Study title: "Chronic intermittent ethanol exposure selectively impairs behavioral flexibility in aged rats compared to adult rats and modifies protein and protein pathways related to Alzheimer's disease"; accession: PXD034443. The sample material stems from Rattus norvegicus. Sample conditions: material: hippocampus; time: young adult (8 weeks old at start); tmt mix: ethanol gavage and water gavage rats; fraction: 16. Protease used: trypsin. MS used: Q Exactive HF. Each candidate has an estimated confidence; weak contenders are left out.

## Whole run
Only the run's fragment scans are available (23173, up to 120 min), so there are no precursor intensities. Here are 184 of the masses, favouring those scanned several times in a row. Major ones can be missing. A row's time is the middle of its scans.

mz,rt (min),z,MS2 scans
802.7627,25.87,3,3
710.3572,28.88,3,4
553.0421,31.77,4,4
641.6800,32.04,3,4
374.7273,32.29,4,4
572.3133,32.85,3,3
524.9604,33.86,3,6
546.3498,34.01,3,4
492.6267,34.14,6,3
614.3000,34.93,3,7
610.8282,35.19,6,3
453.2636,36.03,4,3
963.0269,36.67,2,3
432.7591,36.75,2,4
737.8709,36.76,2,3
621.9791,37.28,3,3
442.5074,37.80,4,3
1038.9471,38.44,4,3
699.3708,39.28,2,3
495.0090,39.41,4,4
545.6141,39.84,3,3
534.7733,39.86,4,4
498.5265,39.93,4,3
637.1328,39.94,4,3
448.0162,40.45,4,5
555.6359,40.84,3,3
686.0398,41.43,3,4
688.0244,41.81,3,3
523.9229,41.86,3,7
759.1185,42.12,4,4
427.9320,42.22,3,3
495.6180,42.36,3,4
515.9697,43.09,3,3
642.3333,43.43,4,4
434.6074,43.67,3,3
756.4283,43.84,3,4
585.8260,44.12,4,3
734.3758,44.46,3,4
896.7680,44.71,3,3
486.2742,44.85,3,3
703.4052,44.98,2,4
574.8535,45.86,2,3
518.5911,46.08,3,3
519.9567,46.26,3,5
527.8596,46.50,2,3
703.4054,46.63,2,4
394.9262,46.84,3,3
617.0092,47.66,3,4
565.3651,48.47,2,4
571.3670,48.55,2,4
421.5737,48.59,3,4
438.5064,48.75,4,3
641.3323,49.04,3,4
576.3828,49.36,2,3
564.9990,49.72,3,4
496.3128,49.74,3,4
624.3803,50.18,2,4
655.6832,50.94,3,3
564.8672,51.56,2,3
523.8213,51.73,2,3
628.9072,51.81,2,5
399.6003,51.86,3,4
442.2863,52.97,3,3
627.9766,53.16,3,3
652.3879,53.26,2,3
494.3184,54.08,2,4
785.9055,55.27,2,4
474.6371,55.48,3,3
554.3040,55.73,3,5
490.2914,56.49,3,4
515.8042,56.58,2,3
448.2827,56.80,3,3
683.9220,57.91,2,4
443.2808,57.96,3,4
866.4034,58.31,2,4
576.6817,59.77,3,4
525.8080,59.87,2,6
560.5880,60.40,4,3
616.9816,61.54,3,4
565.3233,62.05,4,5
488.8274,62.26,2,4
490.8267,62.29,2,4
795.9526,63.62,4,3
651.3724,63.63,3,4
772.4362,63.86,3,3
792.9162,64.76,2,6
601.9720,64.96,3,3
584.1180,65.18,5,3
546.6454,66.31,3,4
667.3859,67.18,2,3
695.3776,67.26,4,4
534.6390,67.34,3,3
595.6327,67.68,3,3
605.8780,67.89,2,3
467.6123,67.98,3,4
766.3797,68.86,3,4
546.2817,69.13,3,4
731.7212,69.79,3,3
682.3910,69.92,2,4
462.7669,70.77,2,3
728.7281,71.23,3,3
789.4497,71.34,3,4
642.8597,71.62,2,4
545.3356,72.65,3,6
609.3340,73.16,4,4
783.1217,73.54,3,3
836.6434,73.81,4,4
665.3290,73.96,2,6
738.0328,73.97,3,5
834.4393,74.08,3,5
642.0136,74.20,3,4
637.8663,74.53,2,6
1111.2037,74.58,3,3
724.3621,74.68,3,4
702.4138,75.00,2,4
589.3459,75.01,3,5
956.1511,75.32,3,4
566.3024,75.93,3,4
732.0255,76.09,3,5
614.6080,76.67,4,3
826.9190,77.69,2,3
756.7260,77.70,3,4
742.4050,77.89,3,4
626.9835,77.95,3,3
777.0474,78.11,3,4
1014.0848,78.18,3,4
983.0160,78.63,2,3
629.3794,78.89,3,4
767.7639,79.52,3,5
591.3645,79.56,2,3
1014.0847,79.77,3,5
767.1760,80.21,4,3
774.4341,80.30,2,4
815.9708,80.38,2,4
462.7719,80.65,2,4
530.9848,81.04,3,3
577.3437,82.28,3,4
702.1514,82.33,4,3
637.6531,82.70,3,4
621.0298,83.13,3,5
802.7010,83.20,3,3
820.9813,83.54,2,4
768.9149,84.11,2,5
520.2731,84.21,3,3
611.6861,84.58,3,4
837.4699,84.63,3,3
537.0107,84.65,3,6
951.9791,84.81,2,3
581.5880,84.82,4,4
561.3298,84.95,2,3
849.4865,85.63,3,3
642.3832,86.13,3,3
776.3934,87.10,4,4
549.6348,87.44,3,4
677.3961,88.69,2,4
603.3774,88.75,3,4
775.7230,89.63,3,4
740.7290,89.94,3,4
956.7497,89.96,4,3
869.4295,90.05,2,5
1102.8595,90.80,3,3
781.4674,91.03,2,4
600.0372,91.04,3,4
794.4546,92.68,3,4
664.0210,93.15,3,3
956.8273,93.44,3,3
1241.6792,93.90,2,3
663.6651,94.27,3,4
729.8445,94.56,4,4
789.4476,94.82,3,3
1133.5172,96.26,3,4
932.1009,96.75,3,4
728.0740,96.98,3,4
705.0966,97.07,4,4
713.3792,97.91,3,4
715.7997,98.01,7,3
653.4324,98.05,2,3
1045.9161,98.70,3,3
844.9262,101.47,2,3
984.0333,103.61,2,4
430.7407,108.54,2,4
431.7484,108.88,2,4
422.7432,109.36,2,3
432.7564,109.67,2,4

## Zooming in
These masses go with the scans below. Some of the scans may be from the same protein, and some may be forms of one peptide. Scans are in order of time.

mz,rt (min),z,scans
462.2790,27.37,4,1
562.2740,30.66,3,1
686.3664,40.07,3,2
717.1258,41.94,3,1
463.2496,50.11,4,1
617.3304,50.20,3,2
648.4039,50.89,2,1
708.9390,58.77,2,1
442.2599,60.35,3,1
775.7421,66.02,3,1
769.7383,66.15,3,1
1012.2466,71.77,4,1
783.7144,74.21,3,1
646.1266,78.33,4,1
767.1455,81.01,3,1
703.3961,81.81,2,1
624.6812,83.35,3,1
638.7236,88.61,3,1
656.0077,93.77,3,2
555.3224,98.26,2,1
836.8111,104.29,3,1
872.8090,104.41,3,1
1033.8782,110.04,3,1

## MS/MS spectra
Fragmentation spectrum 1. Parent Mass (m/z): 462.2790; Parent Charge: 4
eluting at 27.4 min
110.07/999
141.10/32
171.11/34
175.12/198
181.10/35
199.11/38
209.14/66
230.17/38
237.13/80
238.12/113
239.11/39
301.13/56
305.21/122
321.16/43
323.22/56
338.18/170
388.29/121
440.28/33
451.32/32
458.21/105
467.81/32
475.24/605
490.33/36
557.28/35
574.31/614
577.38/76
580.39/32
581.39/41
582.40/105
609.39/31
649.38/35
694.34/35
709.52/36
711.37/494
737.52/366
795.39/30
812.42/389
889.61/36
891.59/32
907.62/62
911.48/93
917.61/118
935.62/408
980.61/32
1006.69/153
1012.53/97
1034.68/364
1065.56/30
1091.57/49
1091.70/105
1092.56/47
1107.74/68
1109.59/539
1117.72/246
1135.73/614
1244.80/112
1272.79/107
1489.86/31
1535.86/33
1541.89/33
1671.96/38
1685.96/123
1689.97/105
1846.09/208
First choice: [TMTpro]-K[TMTpro]PTVTHVHYR
Assignment confidence: 99%
Next best: nothing close
Protein: Lysophosphatidylglycerol acyltransferase 1 (Lpgat1, A0ABK0LHI9)
Identified fragments:
immonium H	110.07
y4	574.31
b5	1135.73
y3	475.24
y9	1109.59
y5	711.37
b3	935.62
y6	812.42
b1	737.52
b4	1034.68
b5-H2O	1117.72
parent	1846.09
y1	175.12
y2	338.18
a4	1006.69
intact tag	305.21
b3-H2O	917.61
y3^2	238.12
a6	1244.80
b6	1272.79
y3-NH3	458.21
y8	1012.53
y7	911.48
int. HV	237.13
a5	1107.74
int. HV-CO	209.14
a3	907.62
int. HY	301.13
y9-H2O	1091.57
y9-NH3	1092.56
y2-NH3	321.16
int. TH	239.11
int. PT	199.11
a1	709.52
int. PT-H2O	181.10
y5-NH3	694.34
y4-NH3	557.28
int. PT-CO	171.11
y6-NH3	795.39

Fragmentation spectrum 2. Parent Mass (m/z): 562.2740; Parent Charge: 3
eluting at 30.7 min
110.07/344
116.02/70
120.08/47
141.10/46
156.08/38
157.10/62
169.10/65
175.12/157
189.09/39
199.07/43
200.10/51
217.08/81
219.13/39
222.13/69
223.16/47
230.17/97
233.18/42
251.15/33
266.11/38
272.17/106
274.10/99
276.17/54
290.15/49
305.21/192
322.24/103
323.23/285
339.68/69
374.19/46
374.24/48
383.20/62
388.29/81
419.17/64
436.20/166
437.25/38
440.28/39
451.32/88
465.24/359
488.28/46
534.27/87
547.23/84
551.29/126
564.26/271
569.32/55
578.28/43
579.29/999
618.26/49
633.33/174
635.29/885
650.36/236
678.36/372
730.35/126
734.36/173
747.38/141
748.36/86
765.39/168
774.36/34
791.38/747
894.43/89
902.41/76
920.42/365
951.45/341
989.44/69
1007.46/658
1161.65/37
First choice: [TMTpro]-C[Carbamidomethyl]NVSEGVAQC[Carbamidomethyl]TR
Assignment confidence: 99%
Next best: nothing close
Protein: Triosephosphate isomerase (Tpi1, P48500)
Identified fragments:
b2	579.29
y5	635.29
y7	791.38
y9	1007.46
b3	678.36
y8	920.42
b1	465.24
b6	951.45
y4	564.26
a3	650.36
intact tag	305.21
y6	734.36
b4	765.39
y3	436.20
y1	175.12
b4-H2O	747.38
a2	551.29
int. SEG	274.10
b5	894.43
b4-NH3	748.36
y4-NH3	547.23
int. SE	217.08
y8-H2O	902.41
y9-H2O	989.44
y3-NH3	419.17
int. GV	157.10
y2	276.17
int. AQ	200.10
y5-NH3	618.26
int. SE-H2O	199.07
int. SE-CO	189.09
a1	437.25
y7-NH3	774.36

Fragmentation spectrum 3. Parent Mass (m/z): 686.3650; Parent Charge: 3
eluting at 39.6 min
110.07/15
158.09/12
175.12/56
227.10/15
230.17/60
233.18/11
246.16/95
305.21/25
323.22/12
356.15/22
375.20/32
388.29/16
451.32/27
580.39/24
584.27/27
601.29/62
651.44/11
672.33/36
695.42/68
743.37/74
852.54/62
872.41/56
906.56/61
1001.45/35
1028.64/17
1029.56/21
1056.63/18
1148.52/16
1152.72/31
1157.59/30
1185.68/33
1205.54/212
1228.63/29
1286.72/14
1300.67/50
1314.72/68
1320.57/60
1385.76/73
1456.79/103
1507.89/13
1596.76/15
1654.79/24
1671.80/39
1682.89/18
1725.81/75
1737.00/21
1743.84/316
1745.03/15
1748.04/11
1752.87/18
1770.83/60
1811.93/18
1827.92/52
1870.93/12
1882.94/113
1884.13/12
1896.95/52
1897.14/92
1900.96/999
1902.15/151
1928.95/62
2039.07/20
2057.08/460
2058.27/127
First choice: [TMTpro]-K[TMTpro]DGFEEAAPEEAR
Assignment confidence: 99%
Next best: nothing close
Protein: Chloride intracellular channel protein 6 (Clic6, Q811Q2)
Identified fragments:
parent	2057.08
y11	1205.54
b8	1456.79
y2	246.16
y7	743.37
b7	1385.76
b6	1314.72
b2	852.54
y5	601.29
y12	1320.57
y8	872.41
y1	175.12
y6	672.33
y9	1001.45
b5	1185.68
y3	375.20
y5-NH3	584.27
intact tag	305.21
int. PEE	356.15
b10	1682.89
b4	1056.63
b11	1811.93
a4	1028.64
y10	1148.52
a6	1286.72
y1-NH3	158.09

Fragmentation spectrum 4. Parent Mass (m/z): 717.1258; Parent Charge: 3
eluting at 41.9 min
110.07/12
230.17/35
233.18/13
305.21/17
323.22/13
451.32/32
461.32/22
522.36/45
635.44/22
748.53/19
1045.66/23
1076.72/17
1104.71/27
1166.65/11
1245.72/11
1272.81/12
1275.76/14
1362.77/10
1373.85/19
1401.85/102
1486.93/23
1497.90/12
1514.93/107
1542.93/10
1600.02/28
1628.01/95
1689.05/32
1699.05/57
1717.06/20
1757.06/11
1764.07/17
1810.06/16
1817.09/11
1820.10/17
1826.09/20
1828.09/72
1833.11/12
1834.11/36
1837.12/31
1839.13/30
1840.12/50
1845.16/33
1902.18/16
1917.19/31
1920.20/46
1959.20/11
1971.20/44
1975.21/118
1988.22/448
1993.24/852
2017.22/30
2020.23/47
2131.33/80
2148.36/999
First choice: [TMTpro]-RPNK[TMTpro]PAELIAK[TMTpro]
Assignment confidence: 99%
Next best: nothing close
Protein: Cullin-4B (Cul4b, A6JMK5)
Identified fragments:
b8	1514.93
b7	1401.85
b9	1628.01
b10	1699.05
y2	522.36
y1	451.32
y10	1689.05
a9	1600.02
b4	1104.71
a8	1486.93
y7	1045.66
b1	461.32
y3	635.44
y4	748.53
a7	1373.85
a4	1076.72
intact tag	305.21
b6	1272.81
b8-NH3	1497.90

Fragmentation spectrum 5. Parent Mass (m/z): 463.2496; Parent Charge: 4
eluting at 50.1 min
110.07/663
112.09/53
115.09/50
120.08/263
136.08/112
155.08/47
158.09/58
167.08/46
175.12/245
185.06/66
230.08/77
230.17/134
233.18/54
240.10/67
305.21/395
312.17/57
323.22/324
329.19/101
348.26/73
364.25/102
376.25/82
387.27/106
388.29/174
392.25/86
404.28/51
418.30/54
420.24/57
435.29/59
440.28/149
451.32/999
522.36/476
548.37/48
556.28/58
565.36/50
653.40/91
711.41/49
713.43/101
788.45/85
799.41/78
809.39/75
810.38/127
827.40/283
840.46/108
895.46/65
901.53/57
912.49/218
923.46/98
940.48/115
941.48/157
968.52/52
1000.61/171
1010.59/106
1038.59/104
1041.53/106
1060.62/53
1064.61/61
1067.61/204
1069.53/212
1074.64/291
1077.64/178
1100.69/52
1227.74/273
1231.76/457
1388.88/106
First choice: DNGIRPSSLEQMAK[TMTpro]
Assignment confidence: 99%
Next best: nothing close
Protein: Trifunctional enzyme subunit beta, mitochondrial (Hadhb, Q60587)
Identified fragments:
y1	451.32
y2	522.36
intact tag	305.21
b8	827.40
a9	912.49
b10	1069.53
b8-NH3	810.38
b9	940.48
a10	1041.53
b9-NH3	923.46
y3	653.40
a8	799.41
b2	230.08
b8-H2O	809.39
b5	556.28
immonium R-NH3	112.09

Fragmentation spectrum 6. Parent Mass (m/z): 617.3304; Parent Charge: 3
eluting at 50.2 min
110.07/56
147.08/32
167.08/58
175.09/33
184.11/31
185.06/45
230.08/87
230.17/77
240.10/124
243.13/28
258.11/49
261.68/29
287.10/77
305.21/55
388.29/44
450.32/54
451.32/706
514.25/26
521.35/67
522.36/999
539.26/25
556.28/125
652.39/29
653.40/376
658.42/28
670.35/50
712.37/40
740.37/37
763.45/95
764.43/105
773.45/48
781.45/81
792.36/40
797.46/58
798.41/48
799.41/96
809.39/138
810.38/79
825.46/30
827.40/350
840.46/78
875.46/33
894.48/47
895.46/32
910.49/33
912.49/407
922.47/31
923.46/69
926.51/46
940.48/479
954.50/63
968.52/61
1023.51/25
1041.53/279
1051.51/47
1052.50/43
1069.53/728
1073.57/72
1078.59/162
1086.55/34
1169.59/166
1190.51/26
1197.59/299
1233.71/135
Same neutral mass as scan 5, at another charge and at about the same time. The peaks in common include that scan's b2, b5, b8, b9, b10, y1, y2 and y3.
First choice: DNGIRPSSLEQMAK[TMTpro]
Assignment confidence: 99%
Next best: nothing close
Protein: Trifunctional enzyme subunit beta, mitochondrial (Hadhb, Q60587)
Identified fragments:
y2	522.36
b10	1069.53
y1	451.32
b9	940.48
a9	912.49
y3	653.40
b8	827.40
b11	1197.59
a10	1041.53
a11	1169.59
b8-H2O	809.39
b5	556.28
int. EQ-H2O	240.10
y4-NH3	764.43
a8	799.41
y4-H2O	763.45
b2	230.08
y4	781.45
b8-NH3	810.38
b3	287.10
b9-NH3	923.46
intact tag	305.21
int. EQ	258.11
b10-H2O	1051.51
b10-NH3	1052.50
a7	712.37
b7	740.37
y5	910.49
b9-H2O	922.47
y2^2	261.68
int. LE	243.13
int. PSSLE	514.25
b5-NH3	539.26

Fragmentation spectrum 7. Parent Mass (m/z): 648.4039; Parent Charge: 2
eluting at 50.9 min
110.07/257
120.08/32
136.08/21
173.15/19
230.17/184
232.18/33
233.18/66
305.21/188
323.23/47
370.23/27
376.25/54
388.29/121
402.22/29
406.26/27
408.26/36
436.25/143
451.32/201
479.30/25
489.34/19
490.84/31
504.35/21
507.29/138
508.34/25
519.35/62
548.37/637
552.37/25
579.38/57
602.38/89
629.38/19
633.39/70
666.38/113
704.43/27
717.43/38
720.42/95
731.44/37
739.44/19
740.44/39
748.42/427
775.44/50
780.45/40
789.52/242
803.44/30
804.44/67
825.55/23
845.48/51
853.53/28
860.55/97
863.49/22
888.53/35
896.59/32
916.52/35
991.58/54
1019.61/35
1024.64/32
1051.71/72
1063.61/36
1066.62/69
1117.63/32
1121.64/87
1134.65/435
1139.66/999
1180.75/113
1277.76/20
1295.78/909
First choice: [TMTpro]-MAPIAGK[TMTpro]
Assignment confidence: 80%
Next best: [TMTpro]-MAIPAGK[TMTpro] (confidence 10%)
More than one sequence is compatible with the scan.
Protein: Betaine--homocysteine S-methyltransferase 1 (Bhmt, O09171), if the peptide is right
Identified fragments, assuming the first:
y5	789.52
y1	451.32
intact tag	305.21
b1	436.25
b2	507.29
y6	860.55
y3	579.38
b6	845.48
b4	717.43
a1	408.26
y2	508.34
a2	479.30
Probable co-eluting peptide: [TMTpro]-TIM[Oxidation]HLMINNTK[TMTpro] (3+, m/z 647.37): b2 519.35, y2 552.37, b3 666.38, y4 780.45, b4 803.44, b5 916.52

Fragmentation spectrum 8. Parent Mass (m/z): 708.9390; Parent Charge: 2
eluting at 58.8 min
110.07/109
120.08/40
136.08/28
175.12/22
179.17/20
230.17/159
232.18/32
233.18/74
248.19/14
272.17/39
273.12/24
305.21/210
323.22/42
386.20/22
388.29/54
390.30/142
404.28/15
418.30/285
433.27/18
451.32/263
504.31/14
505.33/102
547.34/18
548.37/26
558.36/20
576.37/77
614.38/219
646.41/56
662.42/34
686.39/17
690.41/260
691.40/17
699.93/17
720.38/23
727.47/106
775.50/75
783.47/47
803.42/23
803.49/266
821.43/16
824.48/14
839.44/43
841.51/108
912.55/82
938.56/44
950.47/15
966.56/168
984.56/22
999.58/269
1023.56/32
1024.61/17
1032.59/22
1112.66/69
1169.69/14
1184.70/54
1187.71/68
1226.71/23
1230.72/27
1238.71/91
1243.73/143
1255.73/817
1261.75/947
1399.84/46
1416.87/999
First choice: [TMTpro]-ISANLYK[TMTpro]
Assignment confidence: 99%
Next best: nothing close
Protein: Cullin-4B (Cul4b, A6JMK5)
Identified fragments:
parent	1416.87
b1	418.30
y6	999.58
b5	803.49
y1	451.32
b4	690.41
y2	614.38
intact tag	305.21
b6	966.56
a1	390.30
y4	841.51
y3	727.47
b2	505.33
y5	912.55
b3	576.37
a5	775.50
a6	938.56
a4	662.42
immonium Y	136.08
a3	548.37
int. SAN	273.12
int. SANL	386.20
b3-H2O	558.36
parent-H2O^2	699.93
y4-NH3	824.48

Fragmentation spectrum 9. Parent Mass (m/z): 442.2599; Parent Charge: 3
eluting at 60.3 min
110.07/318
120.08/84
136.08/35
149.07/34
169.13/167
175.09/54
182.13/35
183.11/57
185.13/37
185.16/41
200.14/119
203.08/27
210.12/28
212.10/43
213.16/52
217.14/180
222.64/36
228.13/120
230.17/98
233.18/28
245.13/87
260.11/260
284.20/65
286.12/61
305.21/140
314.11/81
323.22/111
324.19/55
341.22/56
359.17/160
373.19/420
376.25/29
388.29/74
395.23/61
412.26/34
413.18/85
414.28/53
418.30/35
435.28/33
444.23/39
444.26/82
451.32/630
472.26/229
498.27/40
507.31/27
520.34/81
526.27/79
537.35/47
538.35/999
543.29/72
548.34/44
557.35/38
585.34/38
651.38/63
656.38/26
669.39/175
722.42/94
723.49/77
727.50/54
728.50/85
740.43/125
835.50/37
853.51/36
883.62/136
First choice: IMQVIAMSK[TMTpro]
Assignment confidence: 99%
Next best: nothing close
Protein: Phospholipid phosphatase-related protein type 4 (Plppr4, Q7TMB7)
Identified fragments:
y2	538.35
y1	451.32
b3	373.19
int. MQ	260.11
b4	472.26
a2	217.14
y3	669.39
int. MQV	359.17
intact tag	305.21
y4	740.43
int. QV	228.13
int. QV-CO	200.14
y4-H2O	722.42
b2	245.13
a4	444.26
y2-H2O	520.34
int. VIA	284.20
y3-H2O	651.38
int. QVI	341.22
int. AM-CO	175.09
int. VI	213.16
int. VI-CO	185.16
a5	557.35
b5	585.34
int. IA	185.13
y5-H2O	835.50
y5	853.51
int. QVIA	412.26
int. AM	203.08
b6	656.38

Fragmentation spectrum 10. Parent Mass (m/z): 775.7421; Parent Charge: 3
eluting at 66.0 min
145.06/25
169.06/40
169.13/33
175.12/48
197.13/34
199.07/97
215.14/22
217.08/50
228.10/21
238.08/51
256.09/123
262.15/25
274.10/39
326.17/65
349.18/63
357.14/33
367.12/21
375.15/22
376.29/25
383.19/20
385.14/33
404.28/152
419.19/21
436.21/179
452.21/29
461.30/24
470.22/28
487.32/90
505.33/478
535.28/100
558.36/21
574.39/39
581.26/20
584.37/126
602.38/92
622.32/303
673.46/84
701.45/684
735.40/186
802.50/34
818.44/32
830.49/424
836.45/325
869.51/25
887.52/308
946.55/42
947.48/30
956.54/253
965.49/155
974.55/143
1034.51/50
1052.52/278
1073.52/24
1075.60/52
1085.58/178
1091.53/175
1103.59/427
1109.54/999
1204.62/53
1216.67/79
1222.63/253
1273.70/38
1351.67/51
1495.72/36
First choice: [TMTpro]-VTPVEGSEIGSETLSVSSSR
Assignment confidence: 99%
Next best: nothing close
Protein: Phospholipid phosphatase-related protein type 4 (Plppr4, Q7TMB7)
Identified fragments:
y11	1109.54
b4	701.45
b2	505.33
b8	1103.59
b5	830.49
y8	836.45
b6	887.52
y6	622.32
y10	1052.52
y12	1222.63
b7-H2O	956.54
y7	735.40
y4	436.21
b8-H2O	1085.58
y11-H2O	1091.53
y9	965.49
b1	404.28
b7	974.55
b3-H2O	584.37
int. EGS-H2O	256.09
y5	535.28
int. SE-H2O	199.07
b3	602.38
b2-H2O	487.32
a4	673.46
b9	1216.67
int. PVE	326.17
y3	349.18
y12-H2O	1204.62
a8	1075.60
y13	1351.67
y10-H2O	1034.51
int. SE	217.08
y1	175.12
a7	946.55
int. EGS	274.10
a3	574.39
b10	1273.70
y15	1495.72
int. PV	197.13
a5	802.50
int. PV-CO	169.13
y8-H2O	818.44
y9-H2O	947.48
int. PVEGS	470.22
int. GS	145.06
b6-H2O	869.51
a1	376.29
y2	262.15
int. TL	215.14
int. GSET	375.15
y4-NH3	419.19
int. PVEG	383.19

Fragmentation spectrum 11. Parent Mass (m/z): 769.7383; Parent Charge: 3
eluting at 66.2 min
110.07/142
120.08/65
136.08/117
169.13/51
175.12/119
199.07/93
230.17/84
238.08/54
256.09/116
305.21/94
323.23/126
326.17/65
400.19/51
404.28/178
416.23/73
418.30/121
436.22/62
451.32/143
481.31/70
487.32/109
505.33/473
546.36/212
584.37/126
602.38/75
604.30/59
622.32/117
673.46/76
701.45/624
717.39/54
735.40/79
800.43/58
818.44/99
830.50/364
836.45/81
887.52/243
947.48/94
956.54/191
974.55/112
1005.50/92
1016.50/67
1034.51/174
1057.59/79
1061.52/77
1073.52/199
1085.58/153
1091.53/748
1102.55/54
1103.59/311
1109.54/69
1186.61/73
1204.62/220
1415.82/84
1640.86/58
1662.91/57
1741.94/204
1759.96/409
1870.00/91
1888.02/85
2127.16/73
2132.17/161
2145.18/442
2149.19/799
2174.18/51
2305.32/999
First choice: none found

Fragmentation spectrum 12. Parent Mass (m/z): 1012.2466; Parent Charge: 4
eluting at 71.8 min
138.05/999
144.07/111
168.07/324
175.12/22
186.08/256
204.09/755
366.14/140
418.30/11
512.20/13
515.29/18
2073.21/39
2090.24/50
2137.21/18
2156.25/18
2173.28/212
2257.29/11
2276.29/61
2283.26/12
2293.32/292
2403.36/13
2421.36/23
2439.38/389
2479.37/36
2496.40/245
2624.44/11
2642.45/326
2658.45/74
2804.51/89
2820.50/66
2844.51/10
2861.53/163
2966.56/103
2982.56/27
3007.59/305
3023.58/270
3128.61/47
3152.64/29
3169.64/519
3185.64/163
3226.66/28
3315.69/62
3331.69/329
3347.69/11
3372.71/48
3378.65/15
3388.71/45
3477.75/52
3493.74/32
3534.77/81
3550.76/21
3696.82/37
First choice: none found

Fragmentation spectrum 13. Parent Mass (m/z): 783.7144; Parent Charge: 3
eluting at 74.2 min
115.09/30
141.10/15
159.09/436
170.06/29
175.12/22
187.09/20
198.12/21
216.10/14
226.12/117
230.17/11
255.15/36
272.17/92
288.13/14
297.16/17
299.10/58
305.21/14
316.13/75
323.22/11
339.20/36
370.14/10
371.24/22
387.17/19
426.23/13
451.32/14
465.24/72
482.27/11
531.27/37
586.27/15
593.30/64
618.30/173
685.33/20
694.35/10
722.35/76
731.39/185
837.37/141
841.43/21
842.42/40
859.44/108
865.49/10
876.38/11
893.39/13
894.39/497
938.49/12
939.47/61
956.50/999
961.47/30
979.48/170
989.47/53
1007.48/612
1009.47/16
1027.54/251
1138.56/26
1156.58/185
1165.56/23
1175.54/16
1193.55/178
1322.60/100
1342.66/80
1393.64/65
First choice: unknown

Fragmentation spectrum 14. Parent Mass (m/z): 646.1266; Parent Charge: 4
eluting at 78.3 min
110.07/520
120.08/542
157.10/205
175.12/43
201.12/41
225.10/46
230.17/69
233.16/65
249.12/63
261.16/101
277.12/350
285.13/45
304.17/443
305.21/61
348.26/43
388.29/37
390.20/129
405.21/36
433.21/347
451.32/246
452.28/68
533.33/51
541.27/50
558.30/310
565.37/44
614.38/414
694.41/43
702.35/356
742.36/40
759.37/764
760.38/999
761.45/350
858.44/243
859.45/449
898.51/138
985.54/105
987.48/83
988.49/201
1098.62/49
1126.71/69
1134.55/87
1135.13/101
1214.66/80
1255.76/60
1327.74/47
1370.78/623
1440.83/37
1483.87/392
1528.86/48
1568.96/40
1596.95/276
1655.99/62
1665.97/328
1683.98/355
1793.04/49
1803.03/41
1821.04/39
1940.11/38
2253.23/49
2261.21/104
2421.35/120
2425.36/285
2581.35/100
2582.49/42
First choice: [TMTpro]-FIEK[TMTpro]EDLLSHFYK[TMTpro]
Assignment confidence: 99%
Next best: nothing close
Protein: Lysophosphatidylglycerol acyltransferase 1 (Lpgat1, A0ABK0LHI9)
Identified fragments:
b6	1370.78
immonium F	120.08
immonium H	110.07
y2	614.38
b7	1483.87
b9	1683.98
y3	761.45
b9-H2O	1665.97
b8	1596.95
y1	451.32
y4	898.51
y5	985.54
b4	1126.71
b1	452.28
a9	1655.99
intact tag	305.21
b5	1255.76
y6	1098.62
a10	1793.04
int. SH	225.10
int. HF	285.13
b2	565.37
b3	694.41
b10-H2O	1803.03
int. LS	201.12
a8	1568.96
b10	1821.04

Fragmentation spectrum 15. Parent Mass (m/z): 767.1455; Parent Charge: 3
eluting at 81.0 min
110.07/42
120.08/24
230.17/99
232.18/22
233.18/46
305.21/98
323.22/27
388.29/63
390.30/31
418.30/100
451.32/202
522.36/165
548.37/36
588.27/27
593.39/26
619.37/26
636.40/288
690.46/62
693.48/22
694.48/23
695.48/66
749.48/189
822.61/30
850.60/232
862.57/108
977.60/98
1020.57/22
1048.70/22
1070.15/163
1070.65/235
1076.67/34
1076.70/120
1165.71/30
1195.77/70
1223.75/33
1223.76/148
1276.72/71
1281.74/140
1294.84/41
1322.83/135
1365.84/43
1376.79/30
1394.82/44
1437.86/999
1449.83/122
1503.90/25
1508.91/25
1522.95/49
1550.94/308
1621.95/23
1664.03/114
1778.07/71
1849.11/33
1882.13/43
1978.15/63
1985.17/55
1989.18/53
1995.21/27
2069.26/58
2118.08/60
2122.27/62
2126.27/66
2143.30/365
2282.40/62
First choice: [TMTpro]-LK[TMTpro]PEFVDIINAK[TMTpro]
Assignment confidence: 99%
Next best: nothing close
Protein: Triosephosphate isomerase (Tpi1, P48500)
Identified fragments:
b7	1437.86
b8	1550.94
y3	636.40
b2	850.60
y1	451.32
y4	749.48
y2	522.36
b5	1223.76
b6	1322.83
y10	1449.83
b4	1076.70
b9	1664.03
y5	862.57
b1	418.30
intact tag	305.21
y6	977.60
b10	1778.07
a5	1195.77
a8	1522.95
y11	1882.13
a6	1294.84
y7	1076.67
b11	1849.11
a1	390.30
a2	822.61
int. PEFVD	588.27
y3-NH3	619.37
immonium F	120.08
a4	1048.70

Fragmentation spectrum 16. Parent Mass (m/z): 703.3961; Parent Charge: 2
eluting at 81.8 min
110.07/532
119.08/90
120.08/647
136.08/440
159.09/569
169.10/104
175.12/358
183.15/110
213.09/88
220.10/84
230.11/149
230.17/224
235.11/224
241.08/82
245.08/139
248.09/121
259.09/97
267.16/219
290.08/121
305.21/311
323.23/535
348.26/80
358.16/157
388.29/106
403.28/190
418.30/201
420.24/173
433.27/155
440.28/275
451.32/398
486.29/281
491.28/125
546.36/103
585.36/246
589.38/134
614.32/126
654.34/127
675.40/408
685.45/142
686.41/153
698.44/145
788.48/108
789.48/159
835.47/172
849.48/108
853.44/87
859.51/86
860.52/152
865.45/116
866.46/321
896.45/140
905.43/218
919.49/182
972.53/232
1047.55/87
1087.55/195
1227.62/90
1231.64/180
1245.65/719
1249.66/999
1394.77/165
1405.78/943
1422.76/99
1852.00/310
First choice: [TMTpro]-IEELEEALR
Assignment confidence: 75%
Next best: [TMTpro]-LQEENSILR (confidence 15%)
More than one sequence is compatible with the scan.
Protein: a variant or close relative of ELKS/Rab6-interacting/CAST family member 1 (Erc1, Q811U3), if the peptide is right
Identified fragments, assuming the first:
parent	1405.78
y1	175.12
intact tag	305.21
b1	418.30
b6	1047.55

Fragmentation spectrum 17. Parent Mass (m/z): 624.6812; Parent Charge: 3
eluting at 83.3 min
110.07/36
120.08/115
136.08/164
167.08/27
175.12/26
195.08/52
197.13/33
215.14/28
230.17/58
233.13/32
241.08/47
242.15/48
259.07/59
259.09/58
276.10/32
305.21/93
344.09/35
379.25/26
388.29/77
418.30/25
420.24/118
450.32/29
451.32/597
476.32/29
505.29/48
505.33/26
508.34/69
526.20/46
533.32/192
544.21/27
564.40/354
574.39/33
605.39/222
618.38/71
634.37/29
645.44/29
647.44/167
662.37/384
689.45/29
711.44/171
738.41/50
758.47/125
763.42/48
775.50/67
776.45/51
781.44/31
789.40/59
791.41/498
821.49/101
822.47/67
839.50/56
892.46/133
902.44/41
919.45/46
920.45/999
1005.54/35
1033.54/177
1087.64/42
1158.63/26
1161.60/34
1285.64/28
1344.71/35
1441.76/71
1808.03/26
First choice: [TMTpro]-DLEEEIQM[Oxidation]LK[TMTpro]
Assignment confidence: 99%
Next best: nothing close
Protein: ELKS/Rab6-interacting/CAST family member 1 (Erc1, Q811U3)
Identified fragments:
b5	920.45
y1	451.32
b4	791.41
b3	662.37
y2	564.40
b2	533.32
b6	1033.54
y3	711.44
y3-CH4SO	647.44
a5	892.46
b1	420.24
y4-H2O	821.49
intact tag	305.21
y4-CH4SO	775.50
y4-NH3	822.47
int. EE	259.09
y4	839.50
a4	763.42
int. IQ	242.15
int. EE-H2O	241.08
b5-H2O	902.44
a6	1005.54
b7	1161.60
int. QM[Oxidation]	276.10
a3	634.37
a2	505.33

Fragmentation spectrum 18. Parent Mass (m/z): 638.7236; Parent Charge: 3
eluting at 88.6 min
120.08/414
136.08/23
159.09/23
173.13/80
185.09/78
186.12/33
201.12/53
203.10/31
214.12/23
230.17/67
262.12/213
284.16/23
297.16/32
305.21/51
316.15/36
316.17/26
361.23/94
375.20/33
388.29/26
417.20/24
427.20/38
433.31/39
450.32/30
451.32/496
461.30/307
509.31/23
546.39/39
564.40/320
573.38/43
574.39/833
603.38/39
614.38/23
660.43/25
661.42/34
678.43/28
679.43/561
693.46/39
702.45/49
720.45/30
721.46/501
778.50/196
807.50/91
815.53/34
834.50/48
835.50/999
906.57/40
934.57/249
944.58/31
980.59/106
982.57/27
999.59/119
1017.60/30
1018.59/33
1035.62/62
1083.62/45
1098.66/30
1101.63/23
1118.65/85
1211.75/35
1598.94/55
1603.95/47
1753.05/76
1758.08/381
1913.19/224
First choice: [TMTpro]-GVIFNVTTVDLK[TMTpro]
Assignment confidence: 99%
Next best: nothing close
Protein: Chloride intracellular channel protein 6 (Clic6, Q811Q2)
Identified fragments:
b5	835.50
b3	574.39
y3	679.43
b4	721.46
y1	451.32
immonium F	120.08
y2	564.40
b2	461.30
b6	934.57
int. FN	262.12
y4	778.50
y6	980.59
a5	807.50
b8-H2O	1118.65
int. VT-CO	173.13
int. TT-H2O	185.09
b7	1035.62
int. VT	201.12
intact tag	305.21
a6	906.57
a2	433.31
a4	693.46
a3	546.39
int. TVD	316.15
y3-H2O	661.42
b7-NH3	1018.59
int. NV-CO	186.12
int. IFN	375.20
int. TT	203.10
b7-H2O	1017.60
int. TTVD	417.20
int. NV	214.12

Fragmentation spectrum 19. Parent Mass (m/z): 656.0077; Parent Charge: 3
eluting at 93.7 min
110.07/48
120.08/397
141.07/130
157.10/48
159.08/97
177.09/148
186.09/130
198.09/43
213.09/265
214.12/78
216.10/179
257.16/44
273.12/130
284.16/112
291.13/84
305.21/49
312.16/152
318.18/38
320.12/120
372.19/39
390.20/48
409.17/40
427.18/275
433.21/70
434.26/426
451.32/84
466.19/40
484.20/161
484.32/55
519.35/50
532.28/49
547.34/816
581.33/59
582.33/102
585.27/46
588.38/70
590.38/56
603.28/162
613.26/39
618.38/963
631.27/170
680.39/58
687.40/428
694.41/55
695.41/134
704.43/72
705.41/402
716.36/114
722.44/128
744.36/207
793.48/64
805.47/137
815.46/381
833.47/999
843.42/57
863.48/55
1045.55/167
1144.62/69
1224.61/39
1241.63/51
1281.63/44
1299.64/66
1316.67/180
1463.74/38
First choice: [TMTpro]-ELASQPDVDGFLVGGAS
Assignment confidence: 99%
Next best: nothing close
Protein: Triosephosphate isomerase (Tpi1, P48500)
Identified fragments:
b5	833.47
b3	618.38
b2	547.34
b4-H2O	687.40
b1	434.26
b4	705.41
immonium F	120.08
b5-H2O	815.46
int. PDVD	427.18
int. PD	213.09
b10	1316.67
y3-H2O	216.10
int. PDVDGF	631.27
b7	1045.55
int. PDVDG	484.20
int. PDV	312.16
y2	177.09
a5	805.47
y4-H2O	273.12
int. GGA	186.09
int. DGF	320.12
y2-H2O	159.08
y4	291.13
int. VGG	214.12
int. DGFL	433.21
b8	1144.62
b10-NH3	1299.64
a3	590.38
b9-H2O	1241.63
a2	519.35
intact tag	305.21
y5	390.20
int. VG	157.10
y5-H2O	372.19
int. GFL	318.18
b11	1463.74

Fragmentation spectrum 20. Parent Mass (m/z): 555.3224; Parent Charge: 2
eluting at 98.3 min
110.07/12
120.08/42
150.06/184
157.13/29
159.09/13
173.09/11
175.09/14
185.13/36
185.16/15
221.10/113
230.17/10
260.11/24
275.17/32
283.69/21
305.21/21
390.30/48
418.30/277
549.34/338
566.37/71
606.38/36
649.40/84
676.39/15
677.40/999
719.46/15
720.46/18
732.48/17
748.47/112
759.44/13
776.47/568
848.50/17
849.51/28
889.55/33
First choice: [TMTpro]-IMQVIAM
Assignment confidence: 99%
Next best: nothing close
Protein: Phospholipid phosphatase-related protein type 4 (Plppr4, Q7TMB7)
Identified fragments:
b3	677.40
b4	776.47
b2	549.34
b1	418.30
y1	150.06
y2	221.10
a4	748.47
a3	649.40
a1	390.30
int. IA	185.13
b5	889.55
int. IA-CO	157.13
int. MQ	260.11
intact tag	305.21
b4-NH3	759.44

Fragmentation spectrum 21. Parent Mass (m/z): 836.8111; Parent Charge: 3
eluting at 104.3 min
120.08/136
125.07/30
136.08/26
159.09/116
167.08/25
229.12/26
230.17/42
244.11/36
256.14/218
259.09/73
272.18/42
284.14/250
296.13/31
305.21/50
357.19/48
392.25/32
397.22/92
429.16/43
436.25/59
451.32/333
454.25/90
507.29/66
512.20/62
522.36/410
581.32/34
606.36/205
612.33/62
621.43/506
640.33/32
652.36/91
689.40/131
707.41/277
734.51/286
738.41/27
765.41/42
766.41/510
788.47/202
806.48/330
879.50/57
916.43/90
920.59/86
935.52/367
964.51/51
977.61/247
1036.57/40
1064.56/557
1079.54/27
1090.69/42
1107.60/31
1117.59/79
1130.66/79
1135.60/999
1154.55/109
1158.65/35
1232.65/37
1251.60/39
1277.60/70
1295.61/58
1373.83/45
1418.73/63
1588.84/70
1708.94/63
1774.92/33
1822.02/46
First choice: [TMTpro]-MAVTVEEAPWLGWIVAK[TMTpro]
Assignment confidence: 99%
Next best: nothing close
Protein: Lysophosphatidylglycerol acyltransferase 1 (Lpgat1, A0ABK0LHI9)
Identified fragments:
b8	1135.60
b7	1064.56
y3	621.43
y2	522.36
b6	935.52
y1	451.32
b5	806.48
y4	734.51
b4	707.41
int. PW	284.14
y6	977.61
int. PW-CO	256.14
b3	606.36
b5-H2O	788.47
b4-H2O	689.40
immonium W	159.09
int. PWL	397.22
int. PWLG	454.25
y5	920.59
b8-H2O	1117.59
int. EE	259.09
b12	1588.84
b2	507.29
b10	1418.73
b1	436.25
intact tag	305.21
int. WLG	357.19
y9	1373.83
y7	1090.69
a7	1036.57
b9	1232.65
int. GW	244.11
b13	1774.92
int. PWLGW	640.33
a8	1107.60
int. VE	229.12

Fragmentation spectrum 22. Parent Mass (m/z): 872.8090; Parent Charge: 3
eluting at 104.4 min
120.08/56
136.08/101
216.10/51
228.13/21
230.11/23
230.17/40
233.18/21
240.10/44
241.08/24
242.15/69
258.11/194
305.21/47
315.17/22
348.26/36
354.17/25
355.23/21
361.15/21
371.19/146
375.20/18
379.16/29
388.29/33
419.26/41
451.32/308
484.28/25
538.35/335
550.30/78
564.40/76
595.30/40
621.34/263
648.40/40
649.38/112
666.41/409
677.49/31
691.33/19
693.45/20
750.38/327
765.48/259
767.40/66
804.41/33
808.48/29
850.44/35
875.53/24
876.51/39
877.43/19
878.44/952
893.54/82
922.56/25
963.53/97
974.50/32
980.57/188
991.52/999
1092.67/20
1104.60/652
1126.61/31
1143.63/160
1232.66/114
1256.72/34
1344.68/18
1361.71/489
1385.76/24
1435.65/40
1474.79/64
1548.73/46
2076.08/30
First choice: TPTVEYIC[Carbamidomethyl]TQQNILFMLLK[TMTpro]
Assignment confidence: 70%
Next best: nothing close
Protein: Calcium binding protein 39 (Cab39, A0A0G2JZH0), if the peptide is right
Identified fragments:
y1	451.32
immonium Y	136.08
y2	564.40
immonium F	120.08
intact tag	305.21
b13	1548.73
y8^2	648.40
b12	1435.65
b7	804.41
y3	677.49
b6	691.33

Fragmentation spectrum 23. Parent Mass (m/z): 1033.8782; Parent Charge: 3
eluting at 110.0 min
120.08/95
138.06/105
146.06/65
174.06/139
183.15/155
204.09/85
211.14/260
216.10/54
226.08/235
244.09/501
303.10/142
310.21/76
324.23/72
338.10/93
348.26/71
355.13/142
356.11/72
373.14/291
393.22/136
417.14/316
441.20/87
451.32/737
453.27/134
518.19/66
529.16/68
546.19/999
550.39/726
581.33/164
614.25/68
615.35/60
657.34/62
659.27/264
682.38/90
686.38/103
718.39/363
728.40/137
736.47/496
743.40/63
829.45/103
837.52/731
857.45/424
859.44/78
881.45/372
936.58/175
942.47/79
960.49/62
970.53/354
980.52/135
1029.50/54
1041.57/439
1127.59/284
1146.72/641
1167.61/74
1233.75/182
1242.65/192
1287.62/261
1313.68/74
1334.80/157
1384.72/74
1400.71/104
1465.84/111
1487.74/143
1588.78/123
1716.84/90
First choice: [Acetyl]-MENEIFTPLLEQFMTSPLVTWVK[TMTpro]
Assignment confidence: 99%
Next best: nothing close
Protein: Coiled coil domain containing 88A (Ccdc88a, A0ABK0LW68)
Identified fragments:
b4	546.19
y1	451.32
y4	837.52
y2	550.39
y7	1146.72
int. EN	244.09
y3	736.47
b3	417.14
int. ENE	373.14
b5	659.27
int. PL	211.14
int. EN-H2O	226.08
y8	1233.75
y5	936.58
int. PLLEQ	581.33
y9	1334.80
int. PL-CO	183.15
int. ENE-H2O	355.13
b2	303.10
b1	174.06
int. PLLEQF	728.40
int. PLLE	453.27
y10	1465.84
immonium F	120.08
int. PLV	310.21
int. PLL	324.23
b4-NH3	529.16
a4	518.19
a1	146.06
int. EN-CO	216.10

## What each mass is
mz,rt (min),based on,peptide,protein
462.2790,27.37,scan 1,[TMTpro]-K[TMTpro]PTVTHVHYR,Lpgat1
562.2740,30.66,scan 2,[TMTpro]-C[Carbamidomethyl]NVSEGVAQC[Carbamidomethyl]TR,Tpi1
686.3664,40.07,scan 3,[TMTpro]-K[TMTpro]DGFEEAAPEEAR,Clic6
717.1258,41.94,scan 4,[TMTpro]-RPNK[TMTpro]PAELIAK[TMTpro],Cul4b
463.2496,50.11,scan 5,DNGIRPSSLEQMAK[TMTpro],Hadhb
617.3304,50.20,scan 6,DNGIRPSSLEQMAK[TMTpro],Hadhb
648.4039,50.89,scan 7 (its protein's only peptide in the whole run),[TMTpro]-MAPIAGK[TMTpro] (uncertain),"Bhmt, if the peptide is right (rests on one peptide)"
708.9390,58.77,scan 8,[TMTpro]-ISANLYK[TMTpro],Cul4b
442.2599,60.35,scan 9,IMQVIAMSK[TMTpro],Plppr4
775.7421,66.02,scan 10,[TMTpro]-VTPVEGSEIGSETLSVSSSR,Plppr4
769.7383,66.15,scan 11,no label,-
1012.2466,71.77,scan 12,no label,-
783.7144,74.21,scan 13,no label,-
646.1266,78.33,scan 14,[TMTpro]-FIEK[TMTpro]EDLLSHFYK[TMTpro],Lpgat1
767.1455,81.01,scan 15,[TMTpro]-LK[TMTpro]PEFVDIINAK[TMTpro],Tpi1
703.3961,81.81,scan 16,[TMTpro]-IEELEEALR (uncertain),"a variant or close relative of Erc1, if the peptide is right"
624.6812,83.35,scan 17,[TMTpro]-DLEEEIQM[Oxidation]LK[TMTpro],Erc1
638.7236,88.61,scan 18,[TMTpro]-GVIFNVTTVDLK[TMTpro],Clic6
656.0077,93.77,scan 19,[TMTpro]-ELASQPDVDGFLVGGAS,Tpi1
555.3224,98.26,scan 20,[TMTpro]-IMQVIAM,Plppr4
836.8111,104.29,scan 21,[TMTpro]-MAVTVEEAPWLGWIVAK[TMTpro],Lpgat1
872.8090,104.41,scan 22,TPTVEYIC[Carbamidomethyl]TQQNILFMLLK[TMTpro] (uncertain),"Cab39, if the peptide is right"
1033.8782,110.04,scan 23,[Acetyl]-MENEIFTPLLEQFMTSPLVTWVK[TMTpro],Ccdc88a

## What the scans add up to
- Scans 1, 14 and 21: 3 peptides of Lysophosphatidylglycerol acyltransferase 1 (Lpgat1, A0ABK0LHI9). These scans cover residues 49-65, 324-333 and 355-367 of its 418 residues.
- Scans 2, 15 and 19: 3 peptides of Triosephosphate isomerase (Tpi1, P48500). These scans cover residues 195-206 and 220-248 of its 249 residues.
- Scans 3 and 18: 2 peptides of Chloride intracellular channel protein 6 (Clic6, Q811Q2). These scans cover residues 249-261 and 409-420 of its 612 residues.
- Scans 4 and 8: 2 peptides of Cullin-4B (Cul4b, A6JMK5). These scans cover residues 310-316 and 613-623 of its 971 residues.
- Scans 9, 10 and 20: 3 peptides of Phospholipid phosphatase-related protein type 4 (Plppr4, Q7TMB7). These scans cover residues 578-586 and 708-727 of its 766 residues.